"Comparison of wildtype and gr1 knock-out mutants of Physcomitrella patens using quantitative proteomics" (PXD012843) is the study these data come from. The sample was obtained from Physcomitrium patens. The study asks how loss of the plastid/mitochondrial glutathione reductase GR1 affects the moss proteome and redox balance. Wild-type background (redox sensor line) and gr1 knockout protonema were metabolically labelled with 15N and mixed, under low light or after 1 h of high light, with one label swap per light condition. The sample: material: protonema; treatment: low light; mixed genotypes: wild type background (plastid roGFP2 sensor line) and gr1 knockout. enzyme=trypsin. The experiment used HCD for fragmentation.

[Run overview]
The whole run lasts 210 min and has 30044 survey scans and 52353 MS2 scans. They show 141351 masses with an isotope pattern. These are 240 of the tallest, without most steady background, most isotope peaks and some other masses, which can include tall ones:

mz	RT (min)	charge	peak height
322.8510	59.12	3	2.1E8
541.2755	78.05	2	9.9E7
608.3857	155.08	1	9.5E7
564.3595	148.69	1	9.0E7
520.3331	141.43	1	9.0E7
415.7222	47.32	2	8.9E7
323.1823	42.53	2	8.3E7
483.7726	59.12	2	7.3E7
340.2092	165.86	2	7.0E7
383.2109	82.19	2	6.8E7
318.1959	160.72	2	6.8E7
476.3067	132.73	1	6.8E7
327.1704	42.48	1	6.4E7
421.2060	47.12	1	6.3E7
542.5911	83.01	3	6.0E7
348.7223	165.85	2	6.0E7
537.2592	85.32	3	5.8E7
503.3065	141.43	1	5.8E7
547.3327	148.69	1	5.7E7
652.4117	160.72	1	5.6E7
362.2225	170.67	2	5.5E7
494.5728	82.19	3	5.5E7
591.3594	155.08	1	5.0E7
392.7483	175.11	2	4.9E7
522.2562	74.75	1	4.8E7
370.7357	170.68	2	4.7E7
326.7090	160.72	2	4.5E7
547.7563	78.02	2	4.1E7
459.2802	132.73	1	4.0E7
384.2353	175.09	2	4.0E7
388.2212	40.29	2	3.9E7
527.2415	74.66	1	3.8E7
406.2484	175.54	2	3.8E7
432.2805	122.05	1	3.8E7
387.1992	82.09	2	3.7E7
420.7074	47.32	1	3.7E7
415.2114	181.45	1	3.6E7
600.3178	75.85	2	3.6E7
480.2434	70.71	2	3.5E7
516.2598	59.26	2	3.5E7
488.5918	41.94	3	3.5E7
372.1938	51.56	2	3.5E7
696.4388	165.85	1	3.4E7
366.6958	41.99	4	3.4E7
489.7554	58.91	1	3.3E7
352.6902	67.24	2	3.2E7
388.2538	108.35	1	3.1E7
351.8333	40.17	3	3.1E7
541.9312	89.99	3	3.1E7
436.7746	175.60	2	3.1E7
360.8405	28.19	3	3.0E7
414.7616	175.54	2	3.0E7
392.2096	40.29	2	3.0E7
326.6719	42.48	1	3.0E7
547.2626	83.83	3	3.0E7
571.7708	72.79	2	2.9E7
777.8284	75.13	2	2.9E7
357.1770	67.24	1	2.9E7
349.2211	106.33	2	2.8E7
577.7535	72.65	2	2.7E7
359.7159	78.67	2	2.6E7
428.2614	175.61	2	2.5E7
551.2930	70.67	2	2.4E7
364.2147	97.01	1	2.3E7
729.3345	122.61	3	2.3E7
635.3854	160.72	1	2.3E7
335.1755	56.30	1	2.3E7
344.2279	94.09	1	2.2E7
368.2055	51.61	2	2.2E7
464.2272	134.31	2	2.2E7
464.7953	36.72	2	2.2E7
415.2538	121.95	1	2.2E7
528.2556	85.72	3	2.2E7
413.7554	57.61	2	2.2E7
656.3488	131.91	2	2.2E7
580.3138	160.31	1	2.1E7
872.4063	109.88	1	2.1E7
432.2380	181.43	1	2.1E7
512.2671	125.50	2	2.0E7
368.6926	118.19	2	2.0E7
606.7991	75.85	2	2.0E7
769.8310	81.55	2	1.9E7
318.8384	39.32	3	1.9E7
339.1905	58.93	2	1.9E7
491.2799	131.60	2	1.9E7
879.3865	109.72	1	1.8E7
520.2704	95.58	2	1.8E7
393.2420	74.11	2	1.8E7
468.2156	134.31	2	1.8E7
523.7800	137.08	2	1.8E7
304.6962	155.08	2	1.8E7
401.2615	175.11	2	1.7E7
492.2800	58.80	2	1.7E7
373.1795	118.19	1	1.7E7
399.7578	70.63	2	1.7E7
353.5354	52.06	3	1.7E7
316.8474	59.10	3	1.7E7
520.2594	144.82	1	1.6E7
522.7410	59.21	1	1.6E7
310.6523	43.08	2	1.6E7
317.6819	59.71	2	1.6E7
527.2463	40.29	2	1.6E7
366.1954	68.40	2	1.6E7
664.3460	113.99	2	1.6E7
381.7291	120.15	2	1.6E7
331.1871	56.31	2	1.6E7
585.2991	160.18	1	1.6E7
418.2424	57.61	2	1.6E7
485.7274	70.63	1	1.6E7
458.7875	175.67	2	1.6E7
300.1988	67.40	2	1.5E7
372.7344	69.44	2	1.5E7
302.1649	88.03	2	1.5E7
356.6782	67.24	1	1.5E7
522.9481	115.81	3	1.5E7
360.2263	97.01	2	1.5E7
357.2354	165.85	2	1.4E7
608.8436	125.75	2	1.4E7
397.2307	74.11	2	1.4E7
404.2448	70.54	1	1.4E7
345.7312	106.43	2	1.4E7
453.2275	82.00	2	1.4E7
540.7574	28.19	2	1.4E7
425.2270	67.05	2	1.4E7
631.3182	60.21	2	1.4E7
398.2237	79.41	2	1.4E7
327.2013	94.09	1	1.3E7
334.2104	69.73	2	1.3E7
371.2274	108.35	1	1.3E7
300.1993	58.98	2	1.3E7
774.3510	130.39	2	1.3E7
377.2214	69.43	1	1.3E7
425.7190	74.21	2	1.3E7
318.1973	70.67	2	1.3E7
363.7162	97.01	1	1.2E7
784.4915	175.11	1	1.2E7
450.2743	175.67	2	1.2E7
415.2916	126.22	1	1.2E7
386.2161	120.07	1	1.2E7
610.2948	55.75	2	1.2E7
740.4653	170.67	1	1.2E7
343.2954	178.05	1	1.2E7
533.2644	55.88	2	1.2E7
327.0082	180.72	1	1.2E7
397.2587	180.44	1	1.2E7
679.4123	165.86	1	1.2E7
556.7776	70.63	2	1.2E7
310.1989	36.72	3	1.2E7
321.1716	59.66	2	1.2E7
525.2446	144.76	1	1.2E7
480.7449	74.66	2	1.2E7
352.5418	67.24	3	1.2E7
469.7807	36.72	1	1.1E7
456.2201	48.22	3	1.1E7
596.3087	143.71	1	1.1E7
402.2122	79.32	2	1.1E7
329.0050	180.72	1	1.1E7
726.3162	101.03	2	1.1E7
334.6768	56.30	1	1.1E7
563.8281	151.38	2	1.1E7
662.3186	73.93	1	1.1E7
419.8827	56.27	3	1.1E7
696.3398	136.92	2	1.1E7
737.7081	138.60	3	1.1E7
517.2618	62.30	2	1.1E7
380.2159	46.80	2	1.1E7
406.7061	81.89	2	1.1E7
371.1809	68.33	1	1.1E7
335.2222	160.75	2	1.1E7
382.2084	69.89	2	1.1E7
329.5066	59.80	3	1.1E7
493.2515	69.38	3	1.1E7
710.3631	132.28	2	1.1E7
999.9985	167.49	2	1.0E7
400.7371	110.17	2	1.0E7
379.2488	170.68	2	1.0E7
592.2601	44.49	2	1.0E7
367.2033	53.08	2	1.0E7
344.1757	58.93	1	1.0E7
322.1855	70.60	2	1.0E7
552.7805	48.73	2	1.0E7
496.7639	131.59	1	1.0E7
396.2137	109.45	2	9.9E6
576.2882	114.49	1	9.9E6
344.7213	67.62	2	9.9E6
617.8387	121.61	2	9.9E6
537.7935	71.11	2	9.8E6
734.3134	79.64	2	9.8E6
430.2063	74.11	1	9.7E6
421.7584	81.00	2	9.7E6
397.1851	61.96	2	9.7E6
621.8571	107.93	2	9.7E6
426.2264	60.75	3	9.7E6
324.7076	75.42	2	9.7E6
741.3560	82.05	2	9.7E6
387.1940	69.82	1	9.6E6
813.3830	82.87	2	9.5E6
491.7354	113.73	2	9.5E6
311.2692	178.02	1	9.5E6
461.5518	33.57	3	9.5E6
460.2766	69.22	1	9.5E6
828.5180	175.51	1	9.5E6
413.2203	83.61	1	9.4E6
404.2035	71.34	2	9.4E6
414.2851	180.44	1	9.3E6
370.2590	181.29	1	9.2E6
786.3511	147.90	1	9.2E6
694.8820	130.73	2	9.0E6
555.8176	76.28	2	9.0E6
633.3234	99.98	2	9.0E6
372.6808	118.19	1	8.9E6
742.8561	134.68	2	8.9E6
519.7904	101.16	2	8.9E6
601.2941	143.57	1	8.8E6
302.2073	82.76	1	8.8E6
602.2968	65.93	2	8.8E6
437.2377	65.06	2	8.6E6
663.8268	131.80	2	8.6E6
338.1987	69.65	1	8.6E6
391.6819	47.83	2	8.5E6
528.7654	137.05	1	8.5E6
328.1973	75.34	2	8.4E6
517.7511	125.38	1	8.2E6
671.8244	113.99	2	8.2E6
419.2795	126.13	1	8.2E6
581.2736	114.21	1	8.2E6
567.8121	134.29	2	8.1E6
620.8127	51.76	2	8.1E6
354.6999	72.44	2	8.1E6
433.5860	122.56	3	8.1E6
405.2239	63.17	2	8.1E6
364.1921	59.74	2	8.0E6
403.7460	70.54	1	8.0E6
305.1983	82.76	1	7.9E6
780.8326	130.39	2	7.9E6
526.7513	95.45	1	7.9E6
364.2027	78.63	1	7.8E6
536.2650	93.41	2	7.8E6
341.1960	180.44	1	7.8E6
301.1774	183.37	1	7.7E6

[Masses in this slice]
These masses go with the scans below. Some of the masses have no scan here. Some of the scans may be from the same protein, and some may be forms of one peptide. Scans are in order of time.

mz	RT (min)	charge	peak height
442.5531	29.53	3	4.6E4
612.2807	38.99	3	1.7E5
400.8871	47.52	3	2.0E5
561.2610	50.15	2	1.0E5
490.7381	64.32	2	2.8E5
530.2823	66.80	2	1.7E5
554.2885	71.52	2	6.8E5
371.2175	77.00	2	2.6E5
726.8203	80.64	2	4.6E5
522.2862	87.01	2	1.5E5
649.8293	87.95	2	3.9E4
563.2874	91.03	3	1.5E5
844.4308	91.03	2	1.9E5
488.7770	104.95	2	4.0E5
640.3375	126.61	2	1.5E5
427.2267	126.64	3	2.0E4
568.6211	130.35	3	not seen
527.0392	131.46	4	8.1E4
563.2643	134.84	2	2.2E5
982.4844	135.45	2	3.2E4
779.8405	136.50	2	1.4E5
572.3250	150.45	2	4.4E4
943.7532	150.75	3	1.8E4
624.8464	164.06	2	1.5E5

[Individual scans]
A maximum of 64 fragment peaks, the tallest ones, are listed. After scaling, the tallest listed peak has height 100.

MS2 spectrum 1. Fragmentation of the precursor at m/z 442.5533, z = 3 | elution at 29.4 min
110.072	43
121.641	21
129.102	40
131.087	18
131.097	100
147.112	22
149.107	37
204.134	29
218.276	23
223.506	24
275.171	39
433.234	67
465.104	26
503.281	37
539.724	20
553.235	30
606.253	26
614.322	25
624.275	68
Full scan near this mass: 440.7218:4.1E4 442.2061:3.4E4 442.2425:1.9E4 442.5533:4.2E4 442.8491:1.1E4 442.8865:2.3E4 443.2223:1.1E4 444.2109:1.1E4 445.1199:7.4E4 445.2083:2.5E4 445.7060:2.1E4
Putative IDs:
1. AAHSADAAQVEAGK: fairly high, 90%
Assigned peaks:
624.275: b7
110.072: imm H
129.102: y1-18
275.171: y3
503.281: y5
553.235: b6
204.134: y2
147.112: y1

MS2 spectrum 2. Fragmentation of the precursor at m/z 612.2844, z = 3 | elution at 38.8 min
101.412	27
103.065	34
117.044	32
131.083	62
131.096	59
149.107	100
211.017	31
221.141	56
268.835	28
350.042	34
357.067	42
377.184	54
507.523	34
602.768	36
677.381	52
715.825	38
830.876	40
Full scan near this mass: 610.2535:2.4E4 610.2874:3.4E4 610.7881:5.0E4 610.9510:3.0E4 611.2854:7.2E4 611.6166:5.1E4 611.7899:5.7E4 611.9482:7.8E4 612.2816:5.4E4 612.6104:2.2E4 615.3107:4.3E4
Putative IDs: unassigned

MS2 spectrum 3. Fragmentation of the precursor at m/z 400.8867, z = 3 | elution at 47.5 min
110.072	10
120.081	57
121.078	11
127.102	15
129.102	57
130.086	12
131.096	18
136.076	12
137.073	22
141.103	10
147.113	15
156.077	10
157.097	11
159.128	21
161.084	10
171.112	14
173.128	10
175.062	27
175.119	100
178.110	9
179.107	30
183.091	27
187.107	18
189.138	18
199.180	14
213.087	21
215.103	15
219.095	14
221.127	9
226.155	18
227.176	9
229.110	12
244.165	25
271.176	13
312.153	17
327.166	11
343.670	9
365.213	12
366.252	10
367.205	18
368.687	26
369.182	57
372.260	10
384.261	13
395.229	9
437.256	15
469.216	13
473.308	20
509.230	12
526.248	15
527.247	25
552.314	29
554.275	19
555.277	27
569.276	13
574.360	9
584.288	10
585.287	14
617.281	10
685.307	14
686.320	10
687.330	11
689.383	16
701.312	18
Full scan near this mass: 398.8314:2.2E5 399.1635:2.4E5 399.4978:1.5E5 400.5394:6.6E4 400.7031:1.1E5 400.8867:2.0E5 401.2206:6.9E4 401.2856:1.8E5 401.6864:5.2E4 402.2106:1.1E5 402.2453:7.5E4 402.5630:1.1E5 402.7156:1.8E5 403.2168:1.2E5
Putative IDs:
1. TPDVVDTTKPK: fairly high, 90%
Assigned peaks:
129.102: y1-18
244.165: y2
473.308: y4
226.155: y2-18
367.205: y10^3
689.383: y6
147.113: y1
171.112: a2
130.086: y1-17
372.260: y3
574.360: y5

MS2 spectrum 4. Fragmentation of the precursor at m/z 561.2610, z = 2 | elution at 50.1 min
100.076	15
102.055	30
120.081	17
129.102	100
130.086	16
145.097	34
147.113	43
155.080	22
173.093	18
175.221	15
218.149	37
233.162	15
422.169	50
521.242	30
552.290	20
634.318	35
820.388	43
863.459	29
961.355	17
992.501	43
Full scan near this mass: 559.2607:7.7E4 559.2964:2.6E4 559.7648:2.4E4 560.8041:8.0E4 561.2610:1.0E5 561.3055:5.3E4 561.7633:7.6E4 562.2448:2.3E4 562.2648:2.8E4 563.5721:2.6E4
Putative IDs:
1. ATEGEIVC[+57.0215]DK: high, 99%
Assigned peaks:
129.102: y1-18
422.169: y3
147.113: y1
820.388: y7
634.318: y5
145.097: a2
102.055: imm E
521.242: y4
155.080: b2-18
173.093: b2
130.086: y1-17

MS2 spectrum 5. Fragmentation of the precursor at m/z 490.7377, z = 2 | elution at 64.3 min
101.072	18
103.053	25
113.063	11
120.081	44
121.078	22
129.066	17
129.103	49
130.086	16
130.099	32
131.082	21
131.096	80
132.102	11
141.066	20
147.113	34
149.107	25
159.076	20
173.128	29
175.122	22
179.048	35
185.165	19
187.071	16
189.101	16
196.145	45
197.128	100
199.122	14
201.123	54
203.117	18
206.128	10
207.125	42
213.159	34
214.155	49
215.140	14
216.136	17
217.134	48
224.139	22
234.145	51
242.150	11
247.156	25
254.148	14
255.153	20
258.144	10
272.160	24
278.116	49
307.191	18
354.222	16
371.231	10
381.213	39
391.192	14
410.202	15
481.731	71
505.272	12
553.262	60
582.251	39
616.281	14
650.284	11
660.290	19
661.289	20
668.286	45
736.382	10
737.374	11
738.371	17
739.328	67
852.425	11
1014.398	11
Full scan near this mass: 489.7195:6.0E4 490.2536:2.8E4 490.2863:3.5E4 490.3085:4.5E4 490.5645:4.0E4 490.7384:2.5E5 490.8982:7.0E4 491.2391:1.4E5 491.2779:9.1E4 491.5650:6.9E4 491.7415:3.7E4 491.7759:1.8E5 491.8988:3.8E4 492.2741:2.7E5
Putative IDs:
1. QLADGDFSK: high, 99%
Assigned peaks:
481.731: parent-18^2
739.328: y7
553.262: y5
234.145: y2
129.103: y1-18
214.155: a2
668.286: y6
120.081: imm F
582.251: b6-18
381.213: y3
147.113: y1
224.139: b2-18
101.072: a1
216.136: y2-18
130.086: y1-17
410.202: b4-18
650.284: y6-18
242.150: b2

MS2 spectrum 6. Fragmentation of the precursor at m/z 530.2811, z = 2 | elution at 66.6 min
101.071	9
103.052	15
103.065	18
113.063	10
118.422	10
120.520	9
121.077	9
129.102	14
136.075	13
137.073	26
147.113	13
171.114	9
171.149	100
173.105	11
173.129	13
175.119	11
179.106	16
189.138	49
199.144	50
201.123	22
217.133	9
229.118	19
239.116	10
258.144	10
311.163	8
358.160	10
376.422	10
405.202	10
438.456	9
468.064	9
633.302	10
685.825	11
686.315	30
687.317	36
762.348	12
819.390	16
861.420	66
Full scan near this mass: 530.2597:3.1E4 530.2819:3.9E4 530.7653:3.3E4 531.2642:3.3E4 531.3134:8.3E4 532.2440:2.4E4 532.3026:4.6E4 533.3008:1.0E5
Putative IDs:
1. VVVEEVEEK: high, 99%
Assigned peaks:
171.149: a2
861.420: y7
199.144: b2
129.102: y1-18
147.113: y1
762.348: y6
405.202: y3
358.160: internal VEE
633.302: y5
258.144: y2-18

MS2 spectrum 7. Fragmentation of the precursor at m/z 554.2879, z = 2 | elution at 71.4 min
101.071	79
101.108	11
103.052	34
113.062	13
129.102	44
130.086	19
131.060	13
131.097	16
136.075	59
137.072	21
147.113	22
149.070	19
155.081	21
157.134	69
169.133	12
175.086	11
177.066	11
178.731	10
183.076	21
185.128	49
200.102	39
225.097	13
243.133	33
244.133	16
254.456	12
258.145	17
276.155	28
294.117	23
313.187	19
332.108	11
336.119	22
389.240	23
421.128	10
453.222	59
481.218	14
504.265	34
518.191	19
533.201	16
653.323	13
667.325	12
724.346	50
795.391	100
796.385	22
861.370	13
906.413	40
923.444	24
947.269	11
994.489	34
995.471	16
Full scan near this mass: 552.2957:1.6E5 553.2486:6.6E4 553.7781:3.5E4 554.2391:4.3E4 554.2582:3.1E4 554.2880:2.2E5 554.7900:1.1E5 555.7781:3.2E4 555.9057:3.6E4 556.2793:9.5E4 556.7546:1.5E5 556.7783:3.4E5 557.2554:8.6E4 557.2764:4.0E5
Putative IDs:
1. IAQAGYDIEK: high, 99%
Assigned peaks:
795.391: y7
101.071: imm Q
157.134: a2
453.222: y8-18^2
136.075: imm Y
724.346: y6
185.128: b2
129.102: y1-18
906.413: y8-17
200.102: internal AQ
994.489: y9
504.265: y4
243.133: internal IE
276.155: y2
923.444: y8
389.240: y3
147.113: y1
336.119: internal GYD
130.086: y1-17
313.187: b3
258.145: y2-18
667.325: y5
101.108: imm K

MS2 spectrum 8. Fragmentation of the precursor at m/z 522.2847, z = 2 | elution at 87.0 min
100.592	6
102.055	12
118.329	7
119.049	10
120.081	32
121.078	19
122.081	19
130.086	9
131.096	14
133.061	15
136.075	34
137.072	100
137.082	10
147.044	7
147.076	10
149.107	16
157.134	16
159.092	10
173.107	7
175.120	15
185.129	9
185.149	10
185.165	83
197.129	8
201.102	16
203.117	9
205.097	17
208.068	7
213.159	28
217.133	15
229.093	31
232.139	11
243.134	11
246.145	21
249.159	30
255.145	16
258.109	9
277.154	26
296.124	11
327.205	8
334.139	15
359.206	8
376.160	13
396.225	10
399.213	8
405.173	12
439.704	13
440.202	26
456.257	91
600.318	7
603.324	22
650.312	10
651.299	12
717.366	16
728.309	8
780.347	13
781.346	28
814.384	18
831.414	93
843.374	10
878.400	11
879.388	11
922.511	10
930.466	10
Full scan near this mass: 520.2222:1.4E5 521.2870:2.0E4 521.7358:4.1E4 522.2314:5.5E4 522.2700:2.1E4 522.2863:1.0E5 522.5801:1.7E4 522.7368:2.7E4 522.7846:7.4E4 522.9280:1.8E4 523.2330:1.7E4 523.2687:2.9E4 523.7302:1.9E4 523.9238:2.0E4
Putative IDs:
1. LVNNFPSPR: high, 99%
Assigned peaks:
831.414: y7
456.257: y4
185.165: a2
120.081: imm F
213.159: b2
603.324: y5
814.384: y7-17
255.145: y2-17
717.366: y6
175.120: y1
376.160: internal NNF
930.466: y8
359.206: y3
327.205: b3

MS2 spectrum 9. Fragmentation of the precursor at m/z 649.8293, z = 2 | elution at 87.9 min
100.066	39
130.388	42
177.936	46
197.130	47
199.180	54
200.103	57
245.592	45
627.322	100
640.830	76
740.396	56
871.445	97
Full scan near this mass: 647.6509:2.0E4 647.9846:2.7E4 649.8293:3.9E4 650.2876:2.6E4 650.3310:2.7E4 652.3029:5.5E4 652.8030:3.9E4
Putative IDs:
1. QAEVMISGPGPGR: fairly high, 90%
Assigned peaks:
627.322: y7
871.445: y9
640.830: parent-18^2
200.103: b2
740.396: y8

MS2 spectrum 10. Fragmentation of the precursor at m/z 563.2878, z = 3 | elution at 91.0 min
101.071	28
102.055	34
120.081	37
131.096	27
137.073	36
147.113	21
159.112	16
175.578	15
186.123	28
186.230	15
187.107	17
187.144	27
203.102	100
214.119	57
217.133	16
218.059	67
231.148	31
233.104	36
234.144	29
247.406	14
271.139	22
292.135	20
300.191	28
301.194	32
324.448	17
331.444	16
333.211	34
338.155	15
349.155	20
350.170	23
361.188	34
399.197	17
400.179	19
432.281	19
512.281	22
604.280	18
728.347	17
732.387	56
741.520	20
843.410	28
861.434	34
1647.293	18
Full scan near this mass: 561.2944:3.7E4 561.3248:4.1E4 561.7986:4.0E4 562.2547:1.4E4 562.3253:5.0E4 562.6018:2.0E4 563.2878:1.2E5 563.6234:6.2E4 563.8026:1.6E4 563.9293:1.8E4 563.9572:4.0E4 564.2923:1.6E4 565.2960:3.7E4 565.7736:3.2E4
Putative IDs:
1. AAQQLESVEGNEVVSK: high, 99%
Assigned peaks:
732.387: y7
102.055: imm E
333.211: y3
861.434: y8
234.144: y2
101.071: imm Q
843.410: y8-18
271.139: b3
512.281: b5
147.113: y1
432.281: y4
400.179: internal VEGN
399.197: b4

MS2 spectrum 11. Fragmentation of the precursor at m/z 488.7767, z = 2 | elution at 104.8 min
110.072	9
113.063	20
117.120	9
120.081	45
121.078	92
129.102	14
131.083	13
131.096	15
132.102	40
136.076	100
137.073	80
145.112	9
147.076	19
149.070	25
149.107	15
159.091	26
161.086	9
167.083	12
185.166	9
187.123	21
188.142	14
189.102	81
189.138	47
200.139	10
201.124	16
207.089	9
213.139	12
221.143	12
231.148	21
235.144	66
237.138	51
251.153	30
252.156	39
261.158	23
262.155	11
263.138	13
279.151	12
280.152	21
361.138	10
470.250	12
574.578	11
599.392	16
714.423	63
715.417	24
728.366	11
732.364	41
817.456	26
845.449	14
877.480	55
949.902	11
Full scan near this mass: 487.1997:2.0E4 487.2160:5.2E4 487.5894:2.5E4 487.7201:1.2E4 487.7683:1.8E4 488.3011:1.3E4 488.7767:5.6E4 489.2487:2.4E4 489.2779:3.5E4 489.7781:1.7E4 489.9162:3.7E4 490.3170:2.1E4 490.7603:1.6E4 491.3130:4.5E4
Putative IDs:
1. VYDRPTIL: high, 99%
Assigned peaks:
136.076: imm Y
235.144: a2
714.423: y6
877.480: y7
732.364: b6
132.102: y1
817.456: a7
599.392: y5
845.449: b7
263.138: b2

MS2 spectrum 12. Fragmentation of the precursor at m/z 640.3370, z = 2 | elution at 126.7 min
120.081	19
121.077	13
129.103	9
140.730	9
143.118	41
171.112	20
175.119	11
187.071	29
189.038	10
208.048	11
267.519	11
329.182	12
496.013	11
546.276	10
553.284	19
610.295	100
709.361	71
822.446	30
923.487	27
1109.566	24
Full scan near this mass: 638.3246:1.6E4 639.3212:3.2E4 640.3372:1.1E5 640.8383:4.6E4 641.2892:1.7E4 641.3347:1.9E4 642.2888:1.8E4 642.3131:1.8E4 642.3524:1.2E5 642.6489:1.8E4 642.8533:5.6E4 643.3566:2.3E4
Putative IDs:
1. GLGETLVGAYSGR: high, 99%
Assigned peaks:
610.295: y6
709.361: y7
143.118: a2
822.446: y8
187.071: internal GE
923.487: y9
1109.566: y11
171.112: b2
175.119: y1
546.276: y11-18^2

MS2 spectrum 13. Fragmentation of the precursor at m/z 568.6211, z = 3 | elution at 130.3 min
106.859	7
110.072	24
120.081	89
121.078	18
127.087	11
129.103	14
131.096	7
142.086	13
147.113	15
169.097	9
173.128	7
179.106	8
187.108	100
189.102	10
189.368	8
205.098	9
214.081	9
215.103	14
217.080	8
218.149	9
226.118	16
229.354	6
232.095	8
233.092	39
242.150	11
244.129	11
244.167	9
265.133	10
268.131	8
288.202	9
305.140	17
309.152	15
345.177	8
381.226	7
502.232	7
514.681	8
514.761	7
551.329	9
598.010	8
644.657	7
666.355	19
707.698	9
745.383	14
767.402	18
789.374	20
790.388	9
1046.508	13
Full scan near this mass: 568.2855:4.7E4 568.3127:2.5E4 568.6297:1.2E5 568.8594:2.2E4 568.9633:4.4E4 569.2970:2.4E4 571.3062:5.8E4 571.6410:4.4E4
Putative IDs:
1. LPQYATDFTDGLHPK isolated at M+1: high, 99%
Assigned peaks:
120.081: imm F
110.072: imm H
789.374: b7
666.355: y6
767.402: y7
147.113: y1
129.103: y1-18
551.329: y5
244.167: y2
381.226: y3

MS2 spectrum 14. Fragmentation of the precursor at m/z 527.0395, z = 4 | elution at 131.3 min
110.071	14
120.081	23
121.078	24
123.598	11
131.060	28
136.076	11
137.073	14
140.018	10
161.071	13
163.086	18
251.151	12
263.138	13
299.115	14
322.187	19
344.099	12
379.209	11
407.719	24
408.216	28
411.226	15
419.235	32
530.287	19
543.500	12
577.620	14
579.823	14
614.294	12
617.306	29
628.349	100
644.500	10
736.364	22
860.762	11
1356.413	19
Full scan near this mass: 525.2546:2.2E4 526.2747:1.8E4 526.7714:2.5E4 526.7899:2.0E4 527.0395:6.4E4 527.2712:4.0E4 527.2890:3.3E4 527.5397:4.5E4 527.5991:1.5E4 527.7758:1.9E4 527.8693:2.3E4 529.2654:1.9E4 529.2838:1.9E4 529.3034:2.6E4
Putative IDs:
1. LQHLDEIPVNQLRPEFR isolated at M+1: fairly high, 90%
Assigned peaks:
628.349: y10^2
419.235: y10^3
120.081: imm F
736.364: b6
322.187: y2
530.287: y8^2
579.823: y9^2
110.071: imm H
251.151: internal HL
379.209: b3

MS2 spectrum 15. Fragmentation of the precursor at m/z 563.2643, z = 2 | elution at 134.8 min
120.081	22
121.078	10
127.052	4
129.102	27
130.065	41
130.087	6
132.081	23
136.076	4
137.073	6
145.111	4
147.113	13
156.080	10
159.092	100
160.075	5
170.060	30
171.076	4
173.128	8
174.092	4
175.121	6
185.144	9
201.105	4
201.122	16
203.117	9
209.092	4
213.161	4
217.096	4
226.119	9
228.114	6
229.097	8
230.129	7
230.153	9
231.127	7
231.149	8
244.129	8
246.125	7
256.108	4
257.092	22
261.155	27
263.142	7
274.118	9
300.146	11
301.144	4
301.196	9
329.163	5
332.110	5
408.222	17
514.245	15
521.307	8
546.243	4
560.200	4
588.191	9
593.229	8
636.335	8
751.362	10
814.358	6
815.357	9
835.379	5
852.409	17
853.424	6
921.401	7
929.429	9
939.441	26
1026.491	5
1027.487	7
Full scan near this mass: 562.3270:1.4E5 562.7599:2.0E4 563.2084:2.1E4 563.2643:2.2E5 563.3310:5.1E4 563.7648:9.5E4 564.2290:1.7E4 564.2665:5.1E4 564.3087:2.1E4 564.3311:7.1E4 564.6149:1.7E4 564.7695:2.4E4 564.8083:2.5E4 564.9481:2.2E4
Putative IDs:
1. WSTDDLFNK: high, 99%
Assigned peaks:
159.092: imm W
261.155: y2
129.102: y1-18
939.441: y8
120.081: imm F
408.222: y3
852.409: y7
147.113: y1
751.362: y6
274.118: b2
244.129: y2-17
521.307: y4
636.335: y5
246.125: a2
130.087: y1-17
332.110: internal TDD
835.379: y7-17
256.108: b2-18

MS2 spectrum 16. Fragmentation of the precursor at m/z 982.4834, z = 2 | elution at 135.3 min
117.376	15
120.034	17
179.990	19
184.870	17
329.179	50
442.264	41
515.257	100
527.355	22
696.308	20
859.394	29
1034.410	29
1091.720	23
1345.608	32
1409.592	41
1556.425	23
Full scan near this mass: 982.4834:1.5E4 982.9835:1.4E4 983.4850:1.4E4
Putative IDs:
1. LTNLLQQM[+15.9949]FSEQPENR: fairly high, 90%
Assigned peaks:
515.257: y4
329.179: b3
1409.592: y11
442.264: b4
1345.608: y11-64
859.394: y7
696.308: y11-18^2

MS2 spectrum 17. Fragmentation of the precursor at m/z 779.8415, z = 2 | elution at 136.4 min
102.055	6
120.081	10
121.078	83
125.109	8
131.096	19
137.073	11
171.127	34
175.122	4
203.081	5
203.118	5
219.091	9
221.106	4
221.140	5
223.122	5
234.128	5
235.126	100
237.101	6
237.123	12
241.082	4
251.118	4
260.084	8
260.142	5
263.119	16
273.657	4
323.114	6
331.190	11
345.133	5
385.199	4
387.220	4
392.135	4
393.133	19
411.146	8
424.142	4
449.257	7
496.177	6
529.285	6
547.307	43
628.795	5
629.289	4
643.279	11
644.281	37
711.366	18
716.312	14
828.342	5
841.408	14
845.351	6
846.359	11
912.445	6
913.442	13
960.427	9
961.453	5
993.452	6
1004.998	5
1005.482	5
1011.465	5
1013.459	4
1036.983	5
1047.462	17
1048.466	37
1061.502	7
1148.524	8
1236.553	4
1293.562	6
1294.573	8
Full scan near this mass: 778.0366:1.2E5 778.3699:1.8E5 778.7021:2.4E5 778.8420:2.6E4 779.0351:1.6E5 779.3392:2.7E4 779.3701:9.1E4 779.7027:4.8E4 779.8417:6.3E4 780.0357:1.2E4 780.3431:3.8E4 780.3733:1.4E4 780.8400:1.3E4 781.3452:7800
Putative IDs: no peptide assigned

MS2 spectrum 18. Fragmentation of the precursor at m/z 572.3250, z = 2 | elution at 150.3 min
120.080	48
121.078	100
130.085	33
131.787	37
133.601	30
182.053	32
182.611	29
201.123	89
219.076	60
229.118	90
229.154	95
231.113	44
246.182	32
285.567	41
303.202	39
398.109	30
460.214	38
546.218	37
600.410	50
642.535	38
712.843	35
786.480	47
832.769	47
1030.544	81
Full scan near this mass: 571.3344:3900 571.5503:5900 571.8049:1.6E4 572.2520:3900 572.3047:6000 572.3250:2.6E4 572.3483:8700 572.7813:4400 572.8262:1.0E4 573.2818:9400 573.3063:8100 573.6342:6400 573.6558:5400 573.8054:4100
Putative IDs:
1. IDEWLALGVK: high, 99%
Assigned peaks:
229.154: y2-17
229.118: b2
201.123: a2
1030.544: y9
600.410: y6
786.480: y7
303.202: y3
130.085: y1-17
246.182: y2

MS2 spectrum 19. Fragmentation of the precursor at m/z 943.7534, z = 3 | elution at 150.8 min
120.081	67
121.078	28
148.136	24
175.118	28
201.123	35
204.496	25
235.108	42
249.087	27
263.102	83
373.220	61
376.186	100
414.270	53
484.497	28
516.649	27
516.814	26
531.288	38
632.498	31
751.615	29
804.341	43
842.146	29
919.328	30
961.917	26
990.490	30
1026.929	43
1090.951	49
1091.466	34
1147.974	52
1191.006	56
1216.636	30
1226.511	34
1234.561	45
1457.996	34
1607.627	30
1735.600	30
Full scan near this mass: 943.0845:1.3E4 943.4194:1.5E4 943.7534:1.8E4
Putative IDs:
1. FDLASLEEDSIEDEEDDESKGTPTR isolated at M+2: fairly high, 90%
Assigned peaks:
376.186: b3
263.102: b2
120.081: imm F
373.220: y3
1191.006: y21^2
1090.951: y19^2
1234.561: y11
804.341: y14^2
235.108: a2
531.288: y5
201.123: internal SL
1226.511: y22^2
990.490: y9
175.118: y1
961.917: y17^2

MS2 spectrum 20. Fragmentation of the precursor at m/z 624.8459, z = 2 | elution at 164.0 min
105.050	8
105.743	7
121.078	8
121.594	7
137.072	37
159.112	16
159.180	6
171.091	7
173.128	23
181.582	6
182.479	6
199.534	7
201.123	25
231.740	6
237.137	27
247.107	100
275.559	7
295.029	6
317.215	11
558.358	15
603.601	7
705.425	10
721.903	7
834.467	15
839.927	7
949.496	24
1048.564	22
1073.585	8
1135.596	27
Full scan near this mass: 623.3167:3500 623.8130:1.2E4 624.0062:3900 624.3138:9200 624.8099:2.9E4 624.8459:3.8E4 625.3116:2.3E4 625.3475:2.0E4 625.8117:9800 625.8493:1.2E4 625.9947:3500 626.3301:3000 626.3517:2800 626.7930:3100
Putative IDs:
1. ISVDEFLQGIK: high, 99%
Assigned peaks:
1135.596: y10
201.123: b2
949.496: y8
173.128: a2
1048.564: y9
558.358: y5
834.467: y7
317.215: y3
705.425: y6

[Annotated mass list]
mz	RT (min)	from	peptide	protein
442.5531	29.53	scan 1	AAHSADAAQVEAGK	Uncharacterized protein (A0A2K1L374)
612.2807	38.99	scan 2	unknown	-
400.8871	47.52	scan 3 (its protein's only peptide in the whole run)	TPDVVDTTKPK	leucine--tRNA ligase (A0A2K1KBL9) (rests on one peptide)
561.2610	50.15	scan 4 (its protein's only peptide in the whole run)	ATEGEIVC[+57.0215]DK	Proteasome subunit beta (A9S713) (rests on one peptide)
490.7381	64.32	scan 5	QLADGDFSK	Uncharacterized protein (A0A2K1K6D3)
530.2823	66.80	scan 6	VVVEEVEEK	Uncharacterized protein (A0A2K1L374)
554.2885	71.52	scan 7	IAQAGYDIEK	Uncharacterized protein (A0A2K1K6D3)
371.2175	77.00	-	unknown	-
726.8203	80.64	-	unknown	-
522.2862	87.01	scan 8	LVNNFPSPR	Bicarbonate transporter-like transmembrane domain-containing protein (A0A7I4ATU0)
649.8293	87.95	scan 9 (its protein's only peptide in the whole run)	QAEVMISGPGPGR	rps11 (rests on one peptide)
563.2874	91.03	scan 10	AAQQLESVEGNEVVSK	Uncharacterized protein (A0A2K1K6D3)
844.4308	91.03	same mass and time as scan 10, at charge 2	AAQQLESVEGNEVVSK	Uncharacterized protein (A0A2K1K6D3)
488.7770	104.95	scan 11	VYDRPTIL	Uncharacterized protein (A0A2K1K6D3)
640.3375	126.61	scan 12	GLGETLVGAYSGR	Uncharacterized protein (A0A2K1K6D3)
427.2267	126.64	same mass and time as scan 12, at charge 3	GLGETLVGAYSGR	Uncharacterized protein (A0A2K1K6D3)
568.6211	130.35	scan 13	LPQYATDFTDGLHPK isolated at M+1	Bicarbonate transporter-like transmembrane domain-containing protein (A0A7I4ATU0)
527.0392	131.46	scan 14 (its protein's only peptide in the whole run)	LQHLDEIPVNQLRPEFR isolated at M+1	GB1/RHD3-type G domain-containing protein (A0A2K1KU91) (rests on one peptide)
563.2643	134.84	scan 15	WSTDDLFNK	Uncharacterized protein (A0A2K1K6D3)
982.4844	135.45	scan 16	LTNLLQQM[+15.9949]FSEQPENR	Uncharacterized protein (A0A2K1K6D3)
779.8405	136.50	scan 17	unknown	-
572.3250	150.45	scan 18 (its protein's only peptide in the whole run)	IDEWLALGVK	Phosphoribulokinase/uridine kinase domain-containing protein (A0A2K1J1B8) (rests on one peptide)
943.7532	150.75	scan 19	FDLASLEEDSIEDEEDDESKGTPTR isolated at M+2	EF-hand domain-containing protein (A0A2K1KT83)
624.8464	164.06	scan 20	ISVDEFLQGIK	EF-hand domain-containing protein (A0A2K1KT83)

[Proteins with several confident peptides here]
- Scans 1 and 6: 2 peptides of Uncharacterized protein (LOC112293580, A0A2K1L374). These scans cover residues 17-30 and 200-208 of its 323 residues.
- Scans 5, 7, 10, 11, 12, 15 and 16: 7 peptides of Uncharacterized protein (LOC112285932, A0A2K1K6D3). These scans cover residues 331-339, 363-378, 588-603, 987-994, 1167-1175, 1287-1299 and 1385-1394 of its 1420 residues.
- Scans 8 and 13: 2 peptides of Bicarbonate transporter-like transmembrane domain-containing protein (LOC112291869, A0A7I4ATU0). These scans cover residues 145-159 and 424-432 of its 632 residues.
- Scans 19 and 20: 2 peptides of EF-hand domain-containing protein (LOC112279966, A0A2K1KT83). These scans cover residues 382-392 and 430-454 of its 614 residues.